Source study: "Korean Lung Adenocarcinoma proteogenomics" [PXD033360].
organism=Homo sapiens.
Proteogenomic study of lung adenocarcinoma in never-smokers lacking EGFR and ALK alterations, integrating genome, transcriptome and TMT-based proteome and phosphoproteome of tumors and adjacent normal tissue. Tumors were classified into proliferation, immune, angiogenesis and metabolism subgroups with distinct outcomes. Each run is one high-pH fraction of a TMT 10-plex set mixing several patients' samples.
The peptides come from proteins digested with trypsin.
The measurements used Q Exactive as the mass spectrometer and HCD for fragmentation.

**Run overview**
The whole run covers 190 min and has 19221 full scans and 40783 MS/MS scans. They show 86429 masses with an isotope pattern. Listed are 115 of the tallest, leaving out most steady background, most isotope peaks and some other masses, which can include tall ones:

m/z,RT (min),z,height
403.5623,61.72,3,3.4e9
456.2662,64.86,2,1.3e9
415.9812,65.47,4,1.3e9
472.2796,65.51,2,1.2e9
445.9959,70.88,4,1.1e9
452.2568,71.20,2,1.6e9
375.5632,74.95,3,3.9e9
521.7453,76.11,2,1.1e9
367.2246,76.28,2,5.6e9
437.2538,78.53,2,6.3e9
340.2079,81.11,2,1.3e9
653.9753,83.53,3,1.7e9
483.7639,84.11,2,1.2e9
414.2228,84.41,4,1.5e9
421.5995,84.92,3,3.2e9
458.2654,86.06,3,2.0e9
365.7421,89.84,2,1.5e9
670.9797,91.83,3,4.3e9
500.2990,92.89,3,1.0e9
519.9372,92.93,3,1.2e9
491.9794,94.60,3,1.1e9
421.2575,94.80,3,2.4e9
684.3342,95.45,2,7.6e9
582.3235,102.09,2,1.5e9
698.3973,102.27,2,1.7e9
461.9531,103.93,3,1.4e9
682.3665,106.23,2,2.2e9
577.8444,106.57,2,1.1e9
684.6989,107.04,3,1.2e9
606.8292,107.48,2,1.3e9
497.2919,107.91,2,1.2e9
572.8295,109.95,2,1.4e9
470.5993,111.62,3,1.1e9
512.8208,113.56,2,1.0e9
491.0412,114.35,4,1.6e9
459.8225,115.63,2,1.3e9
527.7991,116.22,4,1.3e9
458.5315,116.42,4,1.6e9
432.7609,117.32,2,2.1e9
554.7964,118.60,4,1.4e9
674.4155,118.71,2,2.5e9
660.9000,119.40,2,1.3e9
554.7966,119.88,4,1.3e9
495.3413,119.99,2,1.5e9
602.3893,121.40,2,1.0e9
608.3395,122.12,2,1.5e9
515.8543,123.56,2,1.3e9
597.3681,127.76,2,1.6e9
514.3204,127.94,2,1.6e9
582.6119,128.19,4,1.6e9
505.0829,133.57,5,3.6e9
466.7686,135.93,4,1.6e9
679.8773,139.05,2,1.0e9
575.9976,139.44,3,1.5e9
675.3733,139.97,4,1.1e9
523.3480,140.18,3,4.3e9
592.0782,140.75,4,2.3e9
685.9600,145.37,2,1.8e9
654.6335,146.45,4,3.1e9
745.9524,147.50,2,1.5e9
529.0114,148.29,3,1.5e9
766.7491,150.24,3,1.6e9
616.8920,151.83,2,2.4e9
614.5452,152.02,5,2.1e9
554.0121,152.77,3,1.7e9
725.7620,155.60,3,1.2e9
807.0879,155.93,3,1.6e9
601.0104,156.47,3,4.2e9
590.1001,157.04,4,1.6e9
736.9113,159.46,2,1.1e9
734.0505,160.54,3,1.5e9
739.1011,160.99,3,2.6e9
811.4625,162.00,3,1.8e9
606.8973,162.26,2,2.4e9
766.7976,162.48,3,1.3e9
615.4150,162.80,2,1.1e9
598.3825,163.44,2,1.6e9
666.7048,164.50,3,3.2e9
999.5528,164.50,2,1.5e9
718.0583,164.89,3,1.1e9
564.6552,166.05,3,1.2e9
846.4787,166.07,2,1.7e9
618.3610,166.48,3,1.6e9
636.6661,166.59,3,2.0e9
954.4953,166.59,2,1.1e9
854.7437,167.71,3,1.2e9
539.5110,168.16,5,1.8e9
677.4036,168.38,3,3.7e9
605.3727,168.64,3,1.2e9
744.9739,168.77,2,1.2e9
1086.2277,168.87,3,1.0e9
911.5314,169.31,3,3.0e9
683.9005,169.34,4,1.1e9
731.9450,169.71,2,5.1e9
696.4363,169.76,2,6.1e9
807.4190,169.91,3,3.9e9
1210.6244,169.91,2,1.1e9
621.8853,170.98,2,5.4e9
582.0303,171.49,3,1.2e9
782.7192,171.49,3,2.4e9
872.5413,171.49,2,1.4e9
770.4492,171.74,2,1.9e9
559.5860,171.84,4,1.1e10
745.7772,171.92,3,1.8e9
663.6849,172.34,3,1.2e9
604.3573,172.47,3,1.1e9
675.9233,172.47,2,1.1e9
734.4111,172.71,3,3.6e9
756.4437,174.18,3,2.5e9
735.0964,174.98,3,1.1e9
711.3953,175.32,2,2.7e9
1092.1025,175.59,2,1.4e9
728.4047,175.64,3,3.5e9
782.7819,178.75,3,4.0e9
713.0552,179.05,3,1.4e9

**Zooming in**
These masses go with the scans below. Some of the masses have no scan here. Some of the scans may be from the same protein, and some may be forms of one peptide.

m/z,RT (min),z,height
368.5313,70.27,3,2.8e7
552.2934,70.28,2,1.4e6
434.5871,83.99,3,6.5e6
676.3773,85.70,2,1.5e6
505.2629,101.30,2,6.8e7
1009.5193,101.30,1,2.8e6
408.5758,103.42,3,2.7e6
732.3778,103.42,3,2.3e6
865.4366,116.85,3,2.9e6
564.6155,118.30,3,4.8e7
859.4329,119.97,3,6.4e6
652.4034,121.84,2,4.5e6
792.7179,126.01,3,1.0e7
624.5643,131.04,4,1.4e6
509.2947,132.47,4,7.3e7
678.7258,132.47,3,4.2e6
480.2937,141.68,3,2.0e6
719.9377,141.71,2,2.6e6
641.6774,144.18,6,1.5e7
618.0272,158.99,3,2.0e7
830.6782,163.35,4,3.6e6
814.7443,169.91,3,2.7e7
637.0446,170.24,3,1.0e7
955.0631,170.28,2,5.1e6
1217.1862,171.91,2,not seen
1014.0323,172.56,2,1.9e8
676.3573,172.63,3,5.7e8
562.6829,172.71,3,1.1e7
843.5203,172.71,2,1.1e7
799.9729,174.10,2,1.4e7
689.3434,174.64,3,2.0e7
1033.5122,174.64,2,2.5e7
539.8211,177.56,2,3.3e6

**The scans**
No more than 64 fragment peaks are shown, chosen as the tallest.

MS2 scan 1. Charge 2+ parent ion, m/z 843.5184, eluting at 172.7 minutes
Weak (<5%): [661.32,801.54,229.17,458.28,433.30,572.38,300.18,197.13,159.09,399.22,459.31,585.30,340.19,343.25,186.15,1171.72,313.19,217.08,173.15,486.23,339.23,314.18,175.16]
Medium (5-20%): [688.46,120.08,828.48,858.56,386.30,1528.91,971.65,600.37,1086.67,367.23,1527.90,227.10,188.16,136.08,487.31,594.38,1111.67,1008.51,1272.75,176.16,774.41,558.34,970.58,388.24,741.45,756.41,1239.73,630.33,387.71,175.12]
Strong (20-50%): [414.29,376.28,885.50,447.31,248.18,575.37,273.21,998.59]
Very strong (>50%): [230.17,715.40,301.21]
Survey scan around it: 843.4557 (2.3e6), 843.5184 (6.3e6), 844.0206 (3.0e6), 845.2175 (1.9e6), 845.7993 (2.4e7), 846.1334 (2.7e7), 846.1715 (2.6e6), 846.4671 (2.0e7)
Annotated peaks: 376.28 = y1 +K[TMT6plex], 447.31 = y2 +A, 575.37 = y3 +Q, 688.46 = y4 +I, 801.54 = y5 +I, 858.56 = y6 +G, 971.65 = y7 +L, 1086.67 = y8 +D, 1272.75 = y9 +W, 301.21 = b1 +[TMT6plex]-A, 414.29 = b2 +L, 600.37 = b3 +W, 715.40 = b4 +D, 828.48 = b5 +L, 885.50 = b6 +G, 998.59 = b7 +I, 1111.67 = b8 +I, 1239.73 = b9 +Q, 558.34 = y3-17, 273.21 = a1, 386.30 = a2, 572.38 = a3, 313.19 = int. IQA, 399.22 = int. DLGI, 159.09 = immonium W, 230.17 = intact tag
ID: [TMT6plex]-ALWDLGIIQAK[TMT6plex]
Assignment confidence: 99%

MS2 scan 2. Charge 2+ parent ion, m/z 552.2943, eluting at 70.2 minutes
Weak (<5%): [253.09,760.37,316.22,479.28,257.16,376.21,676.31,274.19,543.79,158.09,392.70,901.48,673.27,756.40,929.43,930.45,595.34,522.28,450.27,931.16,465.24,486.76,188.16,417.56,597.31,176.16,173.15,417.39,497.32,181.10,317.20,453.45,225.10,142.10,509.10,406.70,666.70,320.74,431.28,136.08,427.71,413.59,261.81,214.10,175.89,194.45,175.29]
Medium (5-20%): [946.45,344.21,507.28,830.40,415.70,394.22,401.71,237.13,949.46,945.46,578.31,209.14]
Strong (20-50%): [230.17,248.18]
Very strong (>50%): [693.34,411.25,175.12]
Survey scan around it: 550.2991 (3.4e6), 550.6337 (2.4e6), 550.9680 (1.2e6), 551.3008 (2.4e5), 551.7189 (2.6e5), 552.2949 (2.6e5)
Annotated peaks: 175.12 = y1 +R, 274.19 = y2 +V, 411.25 = y3 +H, 597.31 = y5 +AD, 760.37 = y6 +Y, 344.21 = b1 +[TMT6plex]-N, 507.28 = b2 +Y, 578.31 = b3 +A, 693.34 = b4 +D, 830.40 = b5 +H, 415.70 = b5^2+, 465.24 = b6^2+ +V, 158.09 = y1-17, 257.16 = y2-17, 394.22 = y3-17, 676.31 = b4-17, 406.70 = b5-18^2+, 316.22 = a1, 479.28 = a2, 543.79 = p-17^2+, 209.14 = int. HV-28, 225.10 = int. DH-28, 237.13 = int. HV, 253.09 = int. DH, 136.08 = immonium Y, 230.17 = intact tag
ID: [TMT6plex]-NYADHVR
Assignment confidence: 99%

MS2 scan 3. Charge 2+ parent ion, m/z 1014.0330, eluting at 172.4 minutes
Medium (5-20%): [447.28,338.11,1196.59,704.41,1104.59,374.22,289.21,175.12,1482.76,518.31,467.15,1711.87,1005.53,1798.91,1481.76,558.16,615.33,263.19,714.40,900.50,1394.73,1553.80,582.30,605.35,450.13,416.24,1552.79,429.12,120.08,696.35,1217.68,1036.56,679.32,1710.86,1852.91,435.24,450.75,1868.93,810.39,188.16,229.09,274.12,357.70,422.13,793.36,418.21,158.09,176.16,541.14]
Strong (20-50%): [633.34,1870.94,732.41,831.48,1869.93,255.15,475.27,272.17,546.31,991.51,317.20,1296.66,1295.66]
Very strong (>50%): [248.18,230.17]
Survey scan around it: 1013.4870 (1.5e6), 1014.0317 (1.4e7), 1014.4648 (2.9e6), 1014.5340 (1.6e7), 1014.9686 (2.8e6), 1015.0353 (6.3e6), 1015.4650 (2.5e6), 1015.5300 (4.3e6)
Annotated peaks: 175.12 = y1 +R, 272.17 = y2 +P, 435.24 = y3 +Y, 582.30 = y4 +F, 696.35 = y5 +N, 810.39 = y6 +N, 1036.56 = y8 +LL, 1196.59 = y9 +C[Carbamidomethyl], 1295.66 = y10 +V, 1394.73 = y11 +V, 1481.76 = y12 +S, 1552.79 = y13 +A, 1710.86 = y15 +GT, 317.20 = b1 +[TMT6plex]-S, 374.22 = b2 +G, 475.27 = b3 +T, 546.31 = b4 +A, 633.34 = b5 +S, 732.41 = b6 +V, 831.48 = b7 +V, 991.51 = b8 +C[Carbamidomethyl], 1104.59 = b9 +L, 1217.68 = b10 +L, 158.09 = y1-17, 255.15 = y2-17, 418.21 = y3-17, 679.32 = y5-17, 793.36 = y6-17, 615.33 = b5-18, 714.40 = b6-18, 289.21 = a1, 447.28 = a3, 518.31 = a4, 605.35 = a5, 704.41 = a6, 229.09 = int. NN, 274.12 = int. C[Carbamidomethyl]L, 120.08 = immonium F, 230.17 = intact tag, 1296.66 = y10 iso1, 1482.76 = y12 iso1, 1553.80 = y13 iso1, 1711.87 = y15 iso1
ID: [TMT6plex]-SGTASVVC[Carbamidomethyl]LLNNFYPR
Assignment confidence: 99%

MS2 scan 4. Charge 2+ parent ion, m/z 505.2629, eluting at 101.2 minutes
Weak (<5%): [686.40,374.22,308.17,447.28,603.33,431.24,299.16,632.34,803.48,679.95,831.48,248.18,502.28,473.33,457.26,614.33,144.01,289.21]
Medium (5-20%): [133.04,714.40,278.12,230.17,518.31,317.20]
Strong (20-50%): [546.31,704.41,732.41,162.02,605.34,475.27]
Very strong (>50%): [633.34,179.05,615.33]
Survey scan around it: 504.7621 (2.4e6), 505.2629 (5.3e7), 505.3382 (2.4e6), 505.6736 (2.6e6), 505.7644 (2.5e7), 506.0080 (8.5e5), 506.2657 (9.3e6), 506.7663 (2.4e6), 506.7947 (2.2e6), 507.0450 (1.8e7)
Compared with scan 3, this peptide measures about 1017.54 Da lighter. Shared peaks include scan 3's b1, b2, b3, b4, b5, b6 and b7. Shifted by that mass: that scan's y9 to 179.05 (y1 here), y10 to 278.12 (y2 here).
Annotated peaks: 179.05 = y1 +C[Carbamidomethyl], 278.12 = y2 +V, 317.20 = b1 +[TMT6plex]-S, 374.22 = b2 +G, 475.27 = b3 +T, 546.31 = b4 +A, 633.34 = b5 +S, 732.41 = b6 +V, 831.48 = b7 +V, 457.26 = b3-18, 615.33 = b5-18, 714.40 = b6-18, 289.21 = a1, 447.28 = a3, 518.31 = a4, 605.34 = a5, 704.41 = a6, 803.48 = a7, 133.04 = immonium C(cam), 230.17 = intact tag
ID: [TMT6plex]-SGTASVVC[Carbamidomethyl]
Assignment confidence: 99%

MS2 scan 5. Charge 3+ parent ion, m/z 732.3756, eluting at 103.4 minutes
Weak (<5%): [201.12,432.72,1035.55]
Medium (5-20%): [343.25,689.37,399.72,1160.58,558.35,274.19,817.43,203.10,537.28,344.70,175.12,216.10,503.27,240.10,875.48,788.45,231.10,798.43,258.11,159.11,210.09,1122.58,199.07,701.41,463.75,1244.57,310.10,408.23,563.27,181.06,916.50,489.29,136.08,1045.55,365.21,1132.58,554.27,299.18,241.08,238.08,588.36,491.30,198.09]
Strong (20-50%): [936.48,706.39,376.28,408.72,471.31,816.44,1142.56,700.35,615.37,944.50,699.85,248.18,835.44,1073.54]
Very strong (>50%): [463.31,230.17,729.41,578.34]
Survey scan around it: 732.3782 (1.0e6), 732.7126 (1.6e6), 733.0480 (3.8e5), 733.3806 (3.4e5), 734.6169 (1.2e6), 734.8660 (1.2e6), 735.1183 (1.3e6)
Annotated peaks: 376.28 = y1 +K[TMT6plex], 463.31 = y2 +S, 578.34 = y3 +D, 706.39 = y4 +Q, 835.44 = y5 +E, 936.48 = y6 +T, 1035.55 = y7 +V, 1122.58 = y8 +S, 343.25 = b1 +[TMT6plex]-L, 471.31 = b2 +Q, 558.35 = b3 +S, 615.37 = b4 +G, 729.41 = b5 +N, 816.44 = b6 +S, 944.50 = b7 +Q, 1073.54 = b8 +E, 1160.58 = b9 +S, 689.37 = y4-17, 344.70 = y4-18^2+, 817.43 = y5-18, 798.43 = b6-18, 1142.56 = b9-18, 701.41 = a5, 788.45 = a6, 916.50 = a7, 1045.55 = a8, 1132.58 = a9, 198.09 = int. QS-18, 201.12 = int. VT, 203.10 = int. TE-28, 216.10 = int. QS, 231.10 = int. TE, 240.10 = int. QE-18, 258.11 = int. QE, 230.17 = intact tag
ID: [TMT6plex]-LQSGNSQESVTEQDSK[TMT6plex]
Assignment confidence: 99%

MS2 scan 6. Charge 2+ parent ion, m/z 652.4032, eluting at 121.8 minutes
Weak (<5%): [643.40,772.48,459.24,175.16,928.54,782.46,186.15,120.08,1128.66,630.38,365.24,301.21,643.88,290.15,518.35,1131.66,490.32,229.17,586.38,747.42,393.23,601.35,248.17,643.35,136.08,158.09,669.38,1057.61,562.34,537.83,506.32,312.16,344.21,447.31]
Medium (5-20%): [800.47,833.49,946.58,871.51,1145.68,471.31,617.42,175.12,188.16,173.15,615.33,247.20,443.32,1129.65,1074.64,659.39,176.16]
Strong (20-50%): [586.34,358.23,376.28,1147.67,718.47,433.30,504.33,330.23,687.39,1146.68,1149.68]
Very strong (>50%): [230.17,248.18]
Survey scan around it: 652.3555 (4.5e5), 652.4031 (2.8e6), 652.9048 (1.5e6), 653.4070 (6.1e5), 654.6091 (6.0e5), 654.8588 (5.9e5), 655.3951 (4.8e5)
Annotated peaks: 376.28 = y1 +K[TMT6plex], 433.30 = y2 +G, 504.33 = y3 +A, 617.42 = y4 +L, 718.47 = y5 +T, 833.49 = y6 +D, 946.58 = y7 +I, 358.23 = b1 +[TMT6plex]-Q, 471.31 = b2 +I, 586.34 = b3 +D, 687.39 = b4 +T, 800.47 = b5 +L, 871.51 = b6 +A, 928.54 = b7 +G, 669.38 = b4-18, 782.46 = b5-18, 330.23 = a1, 443.32 = a2, 659.39 = a4, 772.48 = a5, 643.40 = p-18^2+, 643.88 = p-17^2+, 230.17 = intact tag
ID: [TMT6plex]-QIDTLAGK[TMT6plex]
Assignment confidence: 99%

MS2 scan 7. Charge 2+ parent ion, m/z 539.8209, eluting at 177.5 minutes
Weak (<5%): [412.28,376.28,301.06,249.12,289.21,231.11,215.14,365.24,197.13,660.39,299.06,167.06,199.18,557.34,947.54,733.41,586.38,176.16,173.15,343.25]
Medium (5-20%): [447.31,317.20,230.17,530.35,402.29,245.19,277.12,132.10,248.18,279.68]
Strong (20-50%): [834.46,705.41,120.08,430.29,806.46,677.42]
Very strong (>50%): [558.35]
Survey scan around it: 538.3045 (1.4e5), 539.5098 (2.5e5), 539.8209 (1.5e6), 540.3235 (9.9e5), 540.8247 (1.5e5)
Annotated peaks: 132.10 = y1 +I, 245.19 = y2 +L, 317.20 = b1 +[TMT6plex]-S, 430.29 = b2 +L, 558.35 = b3 +Q, 705.41 = b4 +F, 834.46 = b5 +E, 947.54 = b6 +L, 412.28 = b2-18, 289.21 = a1, 402.29 = a2, 530.35 = a3, 677.42 = a4, 806.46 = a5, 249.12 = int. FE-28, 277.12 = int. FE, 120.08 = immonium F, 230.17 = intact tag
ID: [TMT6plex]-SLQFELI
Assignment confidence: 99%

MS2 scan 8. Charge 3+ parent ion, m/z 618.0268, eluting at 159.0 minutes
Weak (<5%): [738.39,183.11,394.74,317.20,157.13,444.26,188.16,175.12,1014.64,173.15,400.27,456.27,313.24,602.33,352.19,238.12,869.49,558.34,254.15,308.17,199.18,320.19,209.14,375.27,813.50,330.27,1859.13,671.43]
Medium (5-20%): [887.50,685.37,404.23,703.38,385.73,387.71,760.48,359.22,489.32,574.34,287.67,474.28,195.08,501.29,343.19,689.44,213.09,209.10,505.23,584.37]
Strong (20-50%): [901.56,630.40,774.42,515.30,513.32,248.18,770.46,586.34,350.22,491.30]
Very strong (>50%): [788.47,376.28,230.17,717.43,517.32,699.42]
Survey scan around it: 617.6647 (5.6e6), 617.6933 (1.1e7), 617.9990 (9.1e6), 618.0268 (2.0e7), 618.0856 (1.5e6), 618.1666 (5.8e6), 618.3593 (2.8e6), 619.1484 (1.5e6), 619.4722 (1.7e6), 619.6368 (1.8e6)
Annotated peaks: 376.28 = y1 +K[TMT6plex], 491.30 = y2 +D, 317.20 = b1 +[TMT6plex]-S, 404.23 = b2 +S, 517.32 = b3 +L, 630.40 = b4 +L, 717.43 = b5 +S, 788.47 = b6 +A, 901.56 = b7 +L, 1014.64 = b8 +L, 474.28 = y2-17, 574.34 = y3-64, 703.38 = y4-64, 774.42 = y5-64, 887.50 = y6-64, 699.42 = b5-18, 770.46 = b6-18, 489.32 = a3, 689.44 = a5, 760.48 = a6, 230.17 = intact tag
ID: [TMT6plex]-SSLLSALLAEM[Oxidation]DK[TMT6plex]
Assignment confidence: 90%

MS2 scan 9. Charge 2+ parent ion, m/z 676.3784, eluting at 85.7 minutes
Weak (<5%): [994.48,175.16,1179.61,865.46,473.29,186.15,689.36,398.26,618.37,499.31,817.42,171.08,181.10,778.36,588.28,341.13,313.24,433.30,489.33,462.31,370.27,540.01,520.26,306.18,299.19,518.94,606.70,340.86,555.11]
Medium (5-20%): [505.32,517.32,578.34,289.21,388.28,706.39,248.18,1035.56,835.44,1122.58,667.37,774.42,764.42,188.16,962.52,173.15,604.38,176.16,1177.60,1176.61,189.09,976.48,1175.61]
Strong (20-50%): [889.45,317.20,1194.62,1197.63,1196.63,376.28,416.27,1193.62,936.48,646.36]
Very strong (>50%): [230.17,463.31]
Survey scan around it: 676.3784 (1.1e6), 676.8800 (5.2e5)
Relative to scan 5, the neutral mass is about 843.36 Da lighter. Shared peaks include scan 5's y1, y2, y3, y4, y5, y6 and y7.
Annotated peaks: 376.28 = y1 +K[TMT6plex], 463.31 = y2 +S, 578.34 = y3 +D, 706.39 = y4 +Q, 835.44 = y5 +E, 936.48 = y6 +T, 1035.56 = y7 +V, 317.20 = b1 +[TMT6plex]-S, 416.27 = b2 +V, 517.32 = b3 +T, 646.36 = b4 +E, 774.42 = b5 +Q, 889.45 = b6 +D, 976.48 = b7 +S, 689.36 = y4-17, 817.42 = y5-18, 398.26 = b2-18, 499.31 = b3-18, 289.21 = a1, 388.28 = a2, 489.33 = a3, 618.37 = a4, 667.37 = p-18^2+, 230.17 = intact tag
ID: [TMT6plex]-SVTEQDSK[TMT6plex]
Assignment confidence: 99%

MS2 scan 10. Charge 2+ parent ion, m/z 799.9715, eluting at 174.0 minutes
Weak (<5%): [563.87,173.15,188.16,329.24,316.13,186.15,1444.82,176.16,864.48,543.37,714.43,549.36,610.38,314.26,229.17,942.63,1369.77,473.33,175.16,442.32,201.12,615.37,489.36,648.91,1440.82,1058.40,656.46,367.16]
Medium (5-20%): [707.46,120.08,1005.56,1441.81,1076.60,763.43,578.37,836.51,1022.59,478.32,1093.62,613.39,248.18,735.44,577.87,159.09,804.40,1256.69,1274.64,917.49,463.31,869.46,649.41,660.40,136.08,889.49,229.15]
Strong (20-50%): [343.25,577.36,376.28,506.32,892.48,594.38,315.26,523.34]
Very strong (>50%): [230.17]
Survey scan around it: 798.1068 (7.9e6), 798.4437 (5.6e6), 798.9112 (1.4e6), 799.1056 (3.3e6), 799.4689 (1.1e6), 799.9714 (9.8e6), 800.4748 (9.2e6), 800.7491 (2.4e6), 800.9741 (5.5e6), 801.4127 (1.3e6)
Annotated peaks: 376.28 = y1 +K[TMT6plex], 523.34 = y2 +F, 594.38 = y3 +A, 707.46 = y4 +L, 836.51 = y5 +E, 1022.59 = y6 +W, 1093.62 = y7 +A, 1256.69 = y8 +Y, 343.25 = b1 +[TMT6plex]-L, 506.32 = b2 +Y, 577.36 = b3 +A, 763.43 = b4 +W, 892.48 = b5 +E, 1005.56 = b6 +L, 1076.60 = b7 +A, 315.26 = a1, 478.32 = a2, 549.36 = a3, 735.44 = a4, 864.48 = a5, 316.13 = int. WE, 120.08 = immonium F, 136.08 = immonium Y, 159.09 = immonium W, 230.17 = intact tag
ID: [TMT6plex]-LYAWELAFK[TMT6plex]
Assignment confidence: 99%

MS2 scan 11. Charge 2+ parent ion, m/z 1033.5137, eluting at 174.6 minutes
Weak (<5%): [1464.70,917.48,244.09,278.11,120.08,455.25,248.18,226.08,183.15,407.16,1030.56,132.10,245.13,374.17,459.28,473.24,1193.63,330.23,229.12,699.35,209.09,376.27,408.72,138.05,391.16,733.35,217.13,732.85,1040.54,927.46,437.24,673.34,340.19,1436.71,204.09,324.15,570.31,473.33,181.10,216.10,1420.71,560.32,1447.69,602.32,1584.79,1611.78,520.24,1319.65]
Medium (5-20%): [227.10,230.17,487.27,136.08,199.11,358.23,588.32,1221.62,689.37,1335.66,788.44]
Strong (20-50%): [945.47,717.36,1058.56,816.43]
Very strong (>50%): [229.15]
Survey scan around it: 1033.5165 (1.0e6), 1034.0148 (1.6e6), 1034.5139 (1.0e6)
Annotated peaks: 132.10 = y1 +I, 229.15 = y2 +P, 455.25 = y4 +PE, 602.32 = y5 +F, 358.23 = b1 +[TMT6plex]-Q, 487.27 = b2 +E, 588.32 = b3 +T, 717.36 = b4 +E, 816.43 = b5 +V, 945.47 = b6 +E, 1058.56 = b7 +L, 1221.62 = b8 +Y, 1335.66 = b9 +N, 1464.70 = b10 +E, 1611.78 = b11 +F, 340.19 = y3-18, 437.24 = y4-18, 570.31 = b3-18, 699.35 = b4-18, 927.46 = b6-18, 1040.54 = b7-18, 1447.69 = b10-17, 330.23 = a1, 459.28 = a2, 560.32 = a3, 689.37 = a4, 788.44 = a5, 917.48 = a6, 1030.56 = a7, 1193.63 = a8, 1436.71 = a10, 199.11 = int. PE-28, 209.09 = int. PE-18, 216.10 = int. NE-28, 217.13 = int. FP-28, 226.08 = int. NE-18, 227.10 = int. PE, 229.12 = int. EV, 244.09 = int. NE, 245.13 = int. FP, 278.11 = int. YN, 324.15 = int. PEP, 374.17 = int. EFP, 391.16 = int. NEF, 407.16 = int. YNE, 520.24 = int. ELYN, 120.08 = immonium F, 136.08 = immonium Y, 230.17 = intact tag
ID: [TMT6plex]-QETEVELYNEFPEPI
Assignment confidence: 99%

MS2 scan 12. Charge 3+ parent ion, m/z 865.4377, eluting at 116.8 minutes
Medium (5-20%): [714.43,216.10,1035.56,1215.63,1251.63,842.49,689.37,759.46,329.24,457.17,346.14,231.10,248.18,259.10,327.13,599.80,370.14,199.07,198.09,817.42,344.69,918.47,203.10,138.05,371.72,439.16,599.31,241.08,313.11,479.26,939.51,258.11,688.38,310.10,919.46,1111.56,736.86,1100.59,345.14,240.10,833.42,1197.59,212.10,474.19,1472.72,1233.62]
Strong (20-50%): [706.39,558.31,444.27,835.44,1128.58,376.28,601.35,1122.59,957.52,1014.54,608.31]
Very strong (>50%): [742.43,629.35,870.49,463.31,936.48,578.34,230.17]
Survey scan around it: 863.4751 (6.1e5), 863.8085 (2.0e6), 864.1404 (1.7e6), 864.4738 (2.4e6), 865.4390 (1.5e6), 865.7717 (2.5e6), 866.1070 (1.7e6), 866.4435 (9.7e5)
Compared with scan 5, this peptide measures about 399.19 Da heavier. The peaks in common include scan 5's y1, y2, y3, y4, y5, y6, y7 and y8. Moved by the same mass: that scan's b1 to 742.43 (b5 here), b2 to 870.49 (b6 here), b3 to 957.52 (b7 here), b4 to 1014.54 (b8 here), b5 to 1128.58 (b9 here).
Annotated peaks: 376.28 = y1 +K[TMT6plex], 463.31 = y2 +S, 578.34 = y3 +D, 706.39 = y4 +Q, 835.44 = y5 +E, 936.48 = y6 +T, 1035.56 = y7 +V, 1122.59 = y8 +S, 1251.63 = y9 +E, 329.24 = b1 +[TMT6plex]-V, 444.27 = b2 +D, 558.31 = b3 +N, 629.35 = b4 +A, 742.43 = b5 +L, 870.49 = b6 +Q, 957.52 = b7 +S, 1014.54 = b8 +G, 1128.58 = b9 +N, 1215.63 = b10 +S, 1472.72 = b12 +QE, 688.38 = y4-18, 689.37 = y4-17, 344.69 = y4-18^2+, 817.42 = y5-18, 918.47 = y6-18, 919.46 = y6-17, 1233.62 = y9-18, 939.51 = b7-18, 1111.56 = b9-17, 601.35 = a4, 714.43 = a5, 842.49 = a6, 1100.59 = a9, 198.09 = int. QS-18, 203.10 = int. TE-28, 216.10 = int. QS, 231.10 = int. TE, 240.10 = int. QE-18, 258.11 = int. QE, 259.10 = int. SGN, 327.13 = int. SQE-18, 345.14 = int. SQE, 346.14 = int. SGNS, 230.17 = intact tag
ID: [TMT6plex]-VDNALQSGNSQESVTEQDSK[TMT6plex]
Assignment confidence: 99%

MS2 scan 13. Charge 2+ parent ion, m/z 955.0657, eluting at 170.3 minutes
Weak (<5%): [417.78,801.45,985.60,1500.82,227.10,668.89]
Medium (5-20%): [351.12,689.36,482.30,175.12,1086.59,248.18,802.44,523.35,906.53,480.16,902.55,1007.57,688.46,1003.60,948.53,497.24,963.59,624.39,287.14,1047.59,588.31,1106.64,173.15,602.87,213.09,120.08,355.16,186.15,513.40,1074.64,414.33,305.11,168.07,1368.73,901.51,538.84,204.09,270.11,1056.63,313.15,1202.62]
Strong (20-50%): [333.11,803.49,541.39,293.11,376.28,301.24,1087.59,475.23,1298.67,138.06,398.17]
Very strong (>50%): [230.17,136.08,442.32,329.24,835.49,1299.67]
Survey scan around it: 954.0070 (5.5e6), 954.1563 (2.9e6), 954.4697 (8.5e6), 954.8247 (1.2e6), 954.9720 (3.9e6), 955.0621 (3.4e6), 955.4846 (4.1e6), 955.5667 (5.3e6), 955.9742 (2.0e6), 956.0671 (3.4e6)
Annotated peaks: 376.28 = y1 +K[TMT6plex], 523.35 = y2 +F, 624.39 = y3 +T, 835.49 = y5 +PN, 906.53 = y6 +A, 1007.57 = y7 +T, 1106.64 = y8 +V, 1368.73 = y10 +FD, 329.24 = b1 +[TMT6plex]-V, 442.32 = b2 +L, 541.39 = b3 +V, 688.46 = b4 +F, 803.49 = b5 +D, 902.55 = b6 +V, 1003.60 = b7 +T, 1074.64 = b8 +A, 985.60 = b7-18, 1056.63 = b8-18, 301.24 = a1, 414.33 = a2, 513.40 = a3, 313.15 = int. PNT, 120.08 = immonium F, 230.17 = intact tag
ID: [TMT6plex]-VLVFDVTAPNTFK[TMT6plex]
Assignment confidence: 99%

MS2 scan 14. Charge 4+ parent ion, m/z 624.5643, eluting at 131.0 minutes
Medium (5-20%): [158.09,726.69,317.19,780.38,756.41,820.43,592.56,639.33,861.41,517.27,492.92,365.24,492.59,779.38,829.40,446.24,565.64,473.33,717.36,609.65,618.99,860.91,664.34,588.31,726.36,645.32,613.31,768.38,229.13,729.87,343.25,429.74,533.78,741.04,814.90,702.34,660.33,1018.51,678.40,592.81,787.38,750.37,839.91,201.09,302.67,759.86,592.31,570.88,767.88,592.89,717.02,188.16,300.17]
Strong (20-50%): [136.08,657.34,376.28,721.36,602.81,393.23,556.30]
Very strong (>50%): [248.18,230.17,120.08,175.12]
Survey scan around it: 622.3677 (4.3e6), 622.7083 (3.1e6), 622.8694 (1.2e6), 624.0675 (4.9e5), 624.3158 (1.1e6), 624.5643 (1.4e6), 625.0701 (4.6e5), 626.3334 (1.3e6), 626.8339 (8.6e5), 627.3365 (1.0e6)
Annotated peaks: 175.12 = y1 +R, 317.19 = y3 +AA, 446.24 = y4 +E, 517.27 = y5 +A, 664.34 = y6 +F, 721.36 = y7 +G, 820.43 = y8 +V, 602.81 = y11^2+ +NNR, 660.33 = y12^2+ +D, 492.59 = y13^3+ +R, 393.23 = b1 +[TMT6plex]-Y, 556.30 = b2 +Y, 657.34 = b3 +T, 756.41 = b4 +V, 1018.51 = b6 +FD, 645.32 = b8^2+ +RD, 702.34 = b9^2+ +N, 726.36 = b16^3+, 158.09 = y1-17, 229.13 = y2-17, 300.17 = y3-17, 729.87 = y13-17^2+, 787.38 = y14-17^2+, 860.91 = y15-17^2+, 639.33 = b3-18, 750.37 = b10-18^2+, 365.24 = a1, 201.09 = int. AE, 120.08 = immonium F, 136.08 = immonium Y, 230.17 = intact tag, 492.92 = y13^3+ iso1, 726.69 = b16^3+ iso1, 861.41 = y15-17^2+ iso1
ID: [TMT6plex]-YYTVFDRDNNRVGFAEAAR at M+2
Assignment confidence: 75%
Not ruled out: [TMT6plex]-YYTVFDRDNN[Deamidated]RVGFAEAAR at M+1 [15%]

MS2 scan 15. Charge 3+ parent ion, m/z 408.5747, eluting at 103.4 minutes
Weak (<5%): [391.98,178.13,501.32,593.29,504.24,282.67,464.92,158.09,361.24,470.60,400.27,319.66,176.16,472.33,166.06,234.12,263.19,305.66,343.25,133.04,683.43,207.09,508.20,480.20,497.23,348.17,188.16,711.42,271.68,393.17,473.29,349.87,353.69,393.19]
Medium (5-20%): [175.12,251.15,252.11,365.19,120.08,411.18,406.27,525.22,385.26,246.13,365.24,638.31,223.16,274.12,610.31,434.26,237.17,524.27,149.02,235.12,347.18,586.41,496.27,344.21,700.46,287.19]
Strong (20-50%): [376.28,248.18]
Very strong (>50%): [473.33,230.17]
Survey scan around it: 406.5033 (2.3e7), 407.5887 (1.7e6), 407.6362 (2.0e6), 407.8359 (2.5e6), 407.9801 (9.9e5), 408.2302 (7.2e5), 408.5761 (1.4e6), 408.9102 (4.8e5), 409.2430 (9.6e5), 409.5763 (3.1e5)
Annotated peaks: 376.28 = y1 +K[TMT6plex], 473.33 = y2 +P, 237.17 = y2^2+, 586.41 = y3 +L, 700.46 = y4 +N, 274.12 = b2 +LC[Carbamidomethyl], 524.27 = b4 +LH, 638.31 = b5 +N, 319.66 = b5^2+, 683.43 = y4-17, 246.13 = a2, 496.27 = a4, 610.31 = a5, 365.19 = int. LHN, 411.18 = int. C[Carbamidomethyl]LH, 525.22 = int. C[Carbamidomethyl]LHN, 133.04 = immonium C(cam), 230.17 = intact tag
ID: LC[Carbamidomethyl]LHNLPK[TMT6plex]
Assignment confidence: 90%

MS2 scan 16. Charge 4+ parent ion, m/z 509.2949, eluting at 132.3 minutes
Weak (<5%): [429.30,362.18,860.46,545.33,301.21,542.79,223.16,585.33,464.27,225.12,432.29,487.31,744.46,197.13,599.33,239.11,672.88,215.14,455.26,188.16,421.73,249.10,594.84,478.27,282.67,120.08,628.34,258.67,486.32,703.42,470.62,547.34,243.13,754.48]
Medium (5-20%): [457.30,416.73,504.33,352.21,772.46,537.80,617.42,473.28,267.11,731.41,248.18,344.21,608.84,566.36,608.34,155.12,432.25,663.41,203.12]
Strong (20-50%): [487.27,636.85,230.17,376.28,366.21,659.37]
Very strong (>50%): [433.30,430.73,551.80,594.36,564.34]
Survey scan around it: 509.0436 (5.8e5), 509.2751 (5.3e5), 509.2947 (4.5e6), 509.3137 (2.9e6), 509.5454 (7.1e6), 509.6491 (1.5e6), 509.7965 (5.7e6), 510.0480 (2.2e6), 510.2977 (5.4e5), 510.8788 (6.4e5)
Annotated peaks: 376.28 = y1 +K[TMT6plex], 433.30 = y2 +G, 564.34 = y3 +M, 282.67 = y3^2+, 663.41 = y4 +V, 344.21 = b1 +[TMT6plex]-N, 457.30 = b2 +L, 594.36 = b3 +H, 731.41 = b4 +H, 366.21 = b4^2+, 860.46 = b5 +E, 430.73 = b5^2+, 487.27 = b6^2+ +L, 551.80 = b7^2+ +E, 608.34 = b8^2+ +L, 636.85 = b9^2+ +G, 421.73 = b5-18^2+, 478.27 = b6-18^2+, 542.79 = b7-18^2+, 599.33 = b8-18^2+, 429.30 = a2, 566.36 = a3, 703.42 = a4, 215.14 = int. EL-28, 225.12 = int. EL-18, 239.11 = int. HE-28, 243.13 = int. EL, 249.10 = int. HE-18, 267.11 = int. HE, 230.17 = intact tag, 608.84 = b8^2+ iso1
ID: [TMT6plex]-NLHHELELGVVMGK[TMT6plex]
Assignment confidence: 99%

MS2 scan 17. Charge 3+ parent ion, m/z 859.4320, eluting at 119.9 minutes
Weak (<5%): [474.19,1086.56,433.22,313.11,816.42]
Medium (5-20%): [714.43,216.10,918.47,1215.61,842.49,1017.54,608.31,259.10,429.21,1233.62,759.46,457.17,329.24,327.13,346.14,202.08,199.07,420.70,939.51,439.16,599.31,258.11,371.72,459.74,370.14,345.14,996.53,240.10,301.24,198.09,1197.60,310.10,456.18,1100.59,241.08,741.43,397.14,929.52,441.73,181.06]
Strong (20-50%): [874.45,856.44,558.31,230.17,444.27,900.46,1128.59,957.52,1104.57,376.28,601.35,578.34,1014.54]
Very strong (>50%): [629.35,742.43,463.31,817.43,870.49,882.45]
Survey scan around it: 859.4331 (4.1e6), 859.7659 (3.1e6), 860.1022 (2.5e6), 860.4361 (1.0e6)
Against scan 12, this peptide measures about 18.02 Da lighter. Shared peaks include scan 12's b6, b7, b8, b9, b10, y1, y2 and y3. Shifted by that mass: scan 12's y5 to 817.43, y6 to 918.47, y7 to 1017.54, y8 to 1104.57, y9 to 1233.62.
Annotated peaks: 376.28 = y1 +K[TMT6plex], 463.31 = y2 +S, 578.34 = y3 +D, 817.43 = y5 +E[Dehydrated]Q, 918.47 = y6 +T, 459.74 = y6^2+, 1017.54 = y7 +V, 1104.57 = y8 +S, 1233.62 = y9 +E, 329.24 = b1 +[TMT6plex]-V, 444.27 = b2 +D, 558.31 = b3 +N, 629.35 = b4 +A, 742.43 = b5 +L, 870.49 = b6 +Q, 957.52 = b7 +S, 1014.54 = b8 +G, 1128.59 = b9 +N, 1215.61 = b10 +S, 900.46 = y6-18, 1086.56 = y8-18, 608.31 = y9-18^2+, 939.51 = b7-18, 996.53 = b8-18, 1197.60 = b10-18, 301.24 = a1, 601.35 = a4, 714.43 = a5, 842.49 = a6, 929.52 = a7, 1100.59 = a9, 198.09 = int. QS-18, 202.08 = int. NS, 216.10 = int. QS, 240.10 = int. E[Dehydrated]Q, 258.11 = int. QE, 259.10 = int. SGN, 327.13 = int. SQE-18, 345.14 = int. SQE, 346.14 = int. SGNS, 230.17 = intact tag
ID: [TMT6plex]-VDNALQSGNSQESVTE[Dehydrated]QDSK[TMT6plex]
Assignment confidence: 80%

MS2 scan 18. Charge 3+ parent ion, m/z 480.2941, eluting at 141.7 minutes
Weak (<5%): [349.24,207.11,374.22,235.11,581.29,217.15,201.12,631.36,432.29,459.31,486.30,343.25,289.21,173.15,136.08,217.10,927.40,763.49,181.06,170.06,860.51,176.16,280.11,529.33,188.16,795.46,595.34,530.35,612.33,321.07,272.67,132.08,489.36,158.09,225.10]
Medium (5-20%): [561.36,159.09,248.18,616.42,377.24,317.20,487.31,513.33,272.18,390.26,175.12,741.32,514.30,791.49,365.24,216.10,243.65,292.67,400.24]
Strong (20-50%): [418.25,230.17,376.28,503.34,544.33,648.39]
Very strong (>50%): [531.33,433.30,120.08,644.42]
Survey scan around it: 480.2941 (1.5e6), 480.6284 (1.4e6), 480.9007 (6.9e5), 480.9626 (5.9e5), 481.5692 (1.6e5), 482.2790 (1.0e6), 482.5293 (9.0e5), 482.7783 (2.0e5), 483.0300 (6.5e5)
Annotated peaks: 376.28 = y1 +K[TMT6plex], 433.30 = y2 +G, 217.15 = y2^2+, 561.36 = y3 +Q, 648.39 = y4 +S, 795.46 = y5 +F, 317.20 = b1 +[TMT6plex]-S, 418.25 = b2 +T, 531.33 = b3 +L, 644.42 = b4 +L, 791.49 = b5 +F, 544.33 = y3-17, 272.67 = y3-17^2+, 631.36 = y4-17, 400.24 = b2-18, 513.33 = b3-18, 860.51 = b6-18, 289.21 = a1, 390.26 = a2, 503.34 = a3, 616.42 = a4, 763.49 = a5, 207.11 = int. FS-28, 216.10 = int. SQ, 217.10 = int. FS-18, 235.11 = int. FS, 120.08 = immonium F, 230.17 = intact tag
ID: [TMT6plex]-STLLFSQGK[TMT6plex]
Assignment confidence: 99%

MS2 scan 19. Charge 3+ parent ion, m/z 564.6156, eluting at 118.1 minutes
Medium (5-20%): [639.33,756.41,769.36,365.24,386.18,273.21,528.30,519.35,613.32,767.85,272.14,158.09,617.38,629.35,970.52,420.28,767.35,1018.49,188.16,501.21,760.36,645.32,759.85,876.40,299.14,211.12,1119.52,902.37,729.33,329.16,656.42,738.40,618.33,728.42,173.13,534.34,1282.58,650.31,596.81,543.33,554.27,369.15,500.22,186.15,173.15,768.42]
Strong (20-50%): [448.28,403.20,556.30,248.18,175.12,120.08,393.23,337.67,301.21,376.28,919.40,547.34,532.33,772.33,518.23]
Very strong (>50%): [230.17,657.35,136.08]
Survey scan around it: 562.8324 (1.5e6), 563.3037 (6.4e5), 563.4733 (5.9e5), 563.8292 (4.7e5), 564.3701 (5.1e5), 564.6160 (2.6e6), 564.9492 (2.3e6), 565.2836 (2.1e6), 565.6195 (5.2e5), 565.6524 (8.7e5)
Annotated peaks: 175.12 = y1 +R, 403.20 = y3 +NN, 518.23 = y4 +D, 337.67 = y5^2+ +R, 650.31 = y10^2+, 393.23 = b1 +[TMT6plex]-Y, 556.30 = b2 +Y, 657.35 = b3 +T, 756.41 = b4 +V, 645.32 = b8^2+, 158.09 = y1-17, 272.14 = y2-17, 386.18 = y3-17, 500.22 = y4-18, 501.21 = y4-17, 329.16 = y5-17^2+, 772.33 = y6-17, 919.40 = y7-17, 1119.52 = y9-17, 1282.58 = y10-17, 639.33 = b3-18, 738.40 = b4-18, 365.24 = a1, 528.30 = a2, 629.35 = a3, 728.42 = a4, 120.08 = immonium F, 136.08 = immonium Y, 230.17 = intact tag
ID: [TMT6plex]-YYTVFDRDNNR
Assignment confidence: 99%

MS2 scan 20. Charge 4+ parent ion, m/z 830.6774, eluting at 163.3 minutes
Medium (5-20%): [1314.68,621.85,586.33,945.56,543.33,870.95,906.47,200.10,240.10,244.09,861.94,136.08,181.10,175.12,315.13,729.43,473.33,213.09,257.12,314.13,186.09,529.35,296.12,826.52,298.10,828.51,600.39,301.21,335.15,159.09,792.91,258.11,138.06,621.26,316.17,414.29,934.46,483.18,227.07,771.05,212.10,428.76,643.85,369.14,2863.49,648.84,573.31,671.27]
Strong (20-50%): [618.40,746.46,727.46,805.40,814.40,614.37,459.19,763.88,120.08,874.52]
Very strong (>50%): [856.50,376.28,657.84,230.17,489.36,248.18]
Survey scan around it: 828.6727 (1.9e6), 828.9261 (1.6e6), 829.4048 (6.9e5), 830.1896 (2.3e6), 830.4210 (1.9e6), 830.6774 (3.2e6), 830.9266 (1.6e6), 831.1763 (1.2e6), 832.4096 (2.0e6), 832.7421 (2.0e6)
Annotated peaks: 376.28 = y1 +K[TMT6plex], 489.36 = y2 +L, 618.40 = y3 +E, 746.46 = y4 +Q, 874.52 = y5 +Q, 945.56 = y6 +A, 301.21 = b1 +[TMT6plex]-A, 414.29 = b2 +L, 543.33 = b3 +E, 614.37 = b4 +A, 727.46 = b5 +L, 856.50 = b6 +E, 600.39 = y3-18, 729.43 = y4-17, 428.76 = y5-18^2+, 1314.68 = b10-64, 828.51 = a6, 186.09 = int. AN, 200.10 = int. AQ, 213.09 = int. DP, 240.10 = int. QE-18, 244.09 = int. QD, 257.12 = int. QQ, 258.11 = int. QE, 296.12 = int. PDT-18, 314.13 = int. PDT, 315.13 = int. AQD, 136.08 = immonium Y, 230.17 = intact tag
ID: [TMT6plex]-ALEALEPM[Oxidation]YDPDTLAQDANAAQQELK[TMT6plex]
Assignment confidence: 90%

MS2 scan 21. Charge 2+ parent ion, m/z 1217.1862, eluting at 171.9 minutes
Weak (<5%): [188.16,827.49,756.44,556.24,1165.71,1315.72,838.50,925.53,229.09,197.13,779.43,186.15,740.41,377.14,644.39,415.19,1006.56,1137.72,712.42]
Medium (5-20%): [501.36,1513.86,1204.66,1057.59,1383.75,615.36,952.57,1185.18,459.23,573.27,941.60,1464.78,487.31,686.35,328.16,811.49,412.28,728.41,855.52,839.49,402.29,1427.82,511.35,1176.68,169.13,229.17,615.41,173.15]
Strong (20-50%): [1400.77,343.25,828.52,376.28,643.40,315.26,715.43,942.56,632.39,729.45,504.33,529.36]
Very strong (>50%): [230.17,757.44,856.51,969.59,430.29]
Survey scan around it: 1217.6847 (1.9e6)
Annotated peaks: 376.28 = y1 +K[TMT6plex], 504.33 = y2 +Q, 632.39 = y3 +Q, 779.43 = y4 +M[Oxidation], 1006.56 = y6 +NL, 1464.78 = y10, 343.25 = b1 +[TMT6plex]-I, 430.29 = b2 +S, 529.36 = b3 +V, 643.40 = b4 +N, 757.44 = b5 +N, 856.51 = b6 +V, 969.59 = b7 +L, 1165.71 = b9 +PV, 1427.82 = b11 +FD, 487.31 = y2-17, 615.36 = y3-17, 715.43 = y4-64, 942.56 = y6-64, 1057.59 = y7-64, 1204.66 = y8-64, 1400.77 = y10-64, 1513.86 = y11-64, 412.28 = b2-18, 511.35 = b3-18, 740.41 = b5-17, 838.50 = b6-18, 839.49 = b6-17, 952.57 = b7-17, 315.26 = a1, 402.29 = a2, 501.36 = a3, 729.45 = a5, 828.52 = a6, 941.60 = a7, 1137.72 = a9, 1185.18 = p-64^2+, 169.13 = int. PV-28, 197.13 = int. PV, 229.09 = int. NN, 328.16 = int. VNN, 377.14 = int. FDN, 415.19 = int. SVNN, 459.23 = int. PVFD, 573.27 = int. PVFDN, 686.35 = int. PVFDNL, 230.17 = intact tag
ID: [TMT6plex]-ISVNNVLPVFDNLM[Oxidation]QQK[TMT6plex]
Assignment confidence: 99%

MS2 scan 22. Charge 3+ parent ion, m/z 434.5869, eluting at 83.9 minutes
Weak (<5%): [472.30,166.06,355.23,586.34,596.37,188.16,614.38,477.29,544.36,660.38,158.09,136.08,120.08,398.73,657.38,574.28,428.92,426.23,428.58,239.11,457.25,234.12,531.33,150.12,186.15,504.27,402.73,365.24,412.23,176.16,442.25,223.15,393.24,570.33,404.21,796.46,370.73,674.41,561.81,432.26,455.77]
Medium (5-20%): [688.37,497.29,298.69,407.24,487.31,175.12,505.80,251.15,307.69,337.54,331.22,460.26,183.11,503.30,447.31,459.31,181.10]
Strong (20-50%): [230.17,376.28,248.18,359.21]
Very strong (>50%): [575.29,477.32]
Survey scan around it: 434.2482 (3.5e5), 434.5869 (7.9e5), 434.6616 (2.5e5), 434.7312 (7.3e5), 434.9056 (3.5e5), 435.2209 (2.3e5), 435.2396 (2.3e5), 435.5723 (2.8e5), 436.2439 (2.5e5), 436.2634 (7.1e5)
Annotated peaks: 376.28 = y1 +K[TMT6plex], 477.32 = y2 +T, 614.38 = y3 +H, 307.69 = y3^2+, 359.21 = b1 +[TMT6plex]-E, 460.26 = b2 +T, 575.29 = b3 +D, 688.37 = b4 +L, 459.31 = y2-18, 596.37 = y3-18, 298.69 = y3-18^2+, 355.23 = y4-18^2+, 442.25 = b2-18, 404.21 = b5-18^2+, 331.22 = a1, 432.26 = a2, 660.38 = a4, 428.58 = p-18^3+, 223.15 = int. LH-28, 239.11 = int. HT, 251.15 = int. LH, 230.17 = intact tag, 428.92 = p-18^3+ iso1
ID: [TMT6plex]-ETDLHTK[TMT6plex]
Assignment confidence: 99%

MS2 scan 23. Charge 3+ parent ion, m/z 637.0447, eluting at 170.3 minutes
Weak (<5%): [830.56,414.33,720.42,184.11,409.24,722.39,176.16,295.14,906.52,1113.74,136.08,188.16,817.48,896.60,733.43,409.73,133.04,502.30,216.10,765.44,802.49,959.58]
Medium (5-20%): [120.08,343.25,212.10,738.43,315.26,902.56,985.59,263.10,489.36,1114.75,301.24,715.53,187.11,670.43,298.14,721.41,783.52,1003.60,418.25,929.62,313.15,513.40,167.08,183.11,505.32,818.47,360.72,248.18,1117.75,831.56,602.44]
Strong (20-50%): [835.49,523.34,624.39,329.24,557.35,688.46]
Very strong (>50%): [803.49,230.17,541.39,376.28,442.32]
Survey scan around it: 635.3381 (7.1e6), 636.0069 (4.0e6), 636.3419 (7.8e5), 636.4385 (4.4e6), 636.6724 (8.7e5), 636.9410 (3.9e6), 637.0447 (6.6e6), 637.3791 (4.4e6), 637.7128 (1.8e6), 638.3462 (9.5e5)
The same neutral mass as scan 13, at another charge and at about the same time. The peaks in common include that scan's b5, b6, b7, y1, y2, y3, y5 and y6.
Annotated peaks: 376.28 = y1 +K[TMT6plex], 523.34 = y2 +F, 624.39 = y3 +T, 738.43 = y4 +N, 835.49 = y5 +P, 418.25 = y5^2+, 906.52 = y6 +A, 329.24 = b1 +[TMT6plex]-V, 442.32 = b2 +L, 541.39 = b3 +V, 688.46 = b4 +F, 803.49 = b5 +D, 902.56 = b6 +V, 1003.60 = b7 +T, 720.42 = y4-18, 721.41 = y4-17, 360.72 = y4-18^2+, 817.48 = y5-18, 818.47 = y5-17, 409.24 = y5-18^2+, 409.73 = y5-17^2+, 985.59 = b7-18, 301.24 = a1, 414.33 = a2, 513.40 = a3, 184.11 = int. PN-28, 212.10 = int. PN, 216.10 = int. NT, 263.10 = int. FD, 295.14 = int. PNT-18, 313.15 = int. PNT, 120.08 = immonium F, 230.17 = intact tag
ID: [TMT6plex]-VLVFDVTAPNTFK[TMT6plex]
Assignment confidence: 99%

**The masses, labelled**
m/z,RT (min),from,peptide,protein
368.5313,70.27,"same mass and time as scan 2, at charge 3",[TMT6plex]-NYADHVR,FAHD1
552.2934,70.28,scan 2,[TMT6plex]-NYADHVR,FAHD1
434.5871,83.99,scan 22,[TMT6plex]-ETDLHTK[TMT6plex],KIF13B
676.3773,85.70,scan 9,[TMT6plex]-SVTEQDSK[TMT6plex],Immunoglobulin kappa light chain (P0DOX7) (or a close relative)
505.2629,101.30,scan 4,[TMT6plex]-SGTASVVC[Carbamidomethyl],Immunoglobulin kappa light chain (P0DOX7) (or a close relative)
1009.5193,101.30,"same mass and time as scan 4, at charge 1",[TMT6plex]-SGTASVVC[Carbamidomethyl],Immunoglobulin kappa light chain (P0DOX7) (or a close relative)
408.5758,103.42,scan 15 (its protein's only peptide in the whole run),LC[Carbamidomethyl]LHNLPK[TMT6plex],RBM28 (rests on one peptide)
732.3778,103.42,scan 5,[TMT6plex]-LQSGNSQESVTEQDSK[TMT6plex],Immunoglobulin kappa light chain (P0DOX7) (or a close relative)
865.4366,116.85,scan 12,[TMT6plex]-VDNALQSGNSQESVTEQDSK[TMT6plex],Immunoglobulin kappa light chain (P0DOX7) (or a close relative)
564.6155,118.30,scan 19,[TMT6plex]-YYTVFDRDNNR,CTSD
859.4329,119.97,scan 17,[TMT6plex]-VDNALQSGNSQESVTE[Dehydrated]QDSK[TMT6plex] (uncertain),"Immunoglobulin kappa light chain (P0DOX7) (or a close relative), if the peptide is right"
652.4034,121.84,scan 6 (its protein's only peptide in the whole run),[TMT6plex]-QIDTLAGK[TMT6plex],KCNN4 (rests on one peptide)
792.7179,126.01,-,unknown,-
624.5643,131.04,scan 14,[TMT6plex]-YYTVFDRDNNRVGFAEAAR at M+2 (uncertain),CTSD
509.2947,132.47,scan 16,[TMT6plex]-NLHHELELGVVMGK[TMT6plex],FAHD1
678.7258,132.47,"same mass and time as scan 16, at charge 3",[TMT6plex]-NLHHELELGVVMGK[TMT6plex],FAHD1
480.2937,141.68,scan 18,[TMT6plex]-STLLFSQGK[TMT6plex],GTF3C3
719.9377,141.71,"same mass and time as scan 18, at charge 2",[TMT6plex]-STLLFSQGK[TMT6plex],GTF3C3
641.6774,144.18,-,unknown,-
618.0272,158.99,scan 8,[TMT6plex]-SSLLSALLAEM[Oxidation]DK[TMT6plex],ABCC1
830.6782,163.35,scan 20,[TMT6plex]-ALEALEPM[Oxidation]YDPDTLAQDANAAQQELK[TMT6plex],GTF3C3
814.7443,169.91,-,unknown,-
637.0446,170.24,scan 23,[TMT6plex]-VLVFDVTAPNTFK[TMT6plex],RAB7A
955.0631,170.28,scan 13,[TMT6plex]-VLVFDVTAPNTFK[TMT6plex],RAB7A
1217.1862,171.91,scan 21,[TMT6plex]-ISVNNVLPVFDNLM[Oxidation]QQK[TMT6plex],CTSD
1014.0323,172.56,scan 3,[TMT6plex]-SGTASVVC[Carbamidomethyl]LLNNFYPR,Immunoglobulin kappa light chain (P0DOX7) (or a close relative)
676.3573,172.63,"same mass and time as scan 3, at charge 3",[TMT6plex]-SGTASVVC[Carbamidomethyl]LLNNFYPR,Immunoglobulin kappa light chain (P0DOX7) (or a close relative)
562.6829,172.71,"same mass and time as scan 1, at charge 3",[TMT6plex]-ALWDLGIIQAK[TMT6plex],KIF13B
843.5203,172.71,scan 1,[TMT6plex]-ALWDLGIIQAK[TMT6plex],KIF13B
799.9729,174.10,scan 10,[TMT6plex]-LYAWELAFK[TMT6plex],ABCC1
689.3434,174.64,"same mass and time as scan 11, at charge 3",[TMT6plex]-QETEVELYNEFPEPI,RAB7A
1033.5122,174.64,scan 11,[TMT6plex]-QETEVELYNEFPEPI,RAB7A
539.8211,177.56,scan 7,[TMT6plex]-SLQFELI,GTF3C3

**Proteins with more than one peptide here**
- Scans 1 and 22: 2 peptides of Kinesin-like protein KIF13B (KIF13B, Q9NQT8). These scans cover residues 19-25 and 964-974 of its 1826 residues.
- Scans 2 and 16: 2 peptides of Oxaloacetate tautomerase FAHD1, mitochondrial (FAHD1, Q6P587). These scans cover residues 23-29 and 64-77 of its 221 residues.
- Scans 3, 4, 5, 9 and 12: 5 peptides of Immunoglobulin kappa light chain (P0DOX7). These scans cover residues 127-142 and 150-169 of its 214 residues. Each could also come from a close relative. Scan 17 may belong here too.
- Scans 7, 18 and 20: 3 peptides of General transcription factor 3C polypeptide 3 (GTF3C3, Q9Y5Q9). These scans cover residues 202-208, 509-534 and 540-548 of its 886 residues.
- Scans 8 and 10: 2 peptides of Multidrug resistance-associated protein 1 (ABCC1, P33527). These scans cover residues 517-525 and 685-697 of its 1531 residues.
- Scans 11, 13 and 23: 2 peptides of Ras-related protein Rab-7a (RAB7A, P51149). These scans cover residues 85-97 and 176-190 of its 207 residues.
- Scans 14, 19 and 21: 3 peptides of Cathepsin D (CTSD, P07339). These scans cover residues 206-222 and 393-411 of its 412 residues.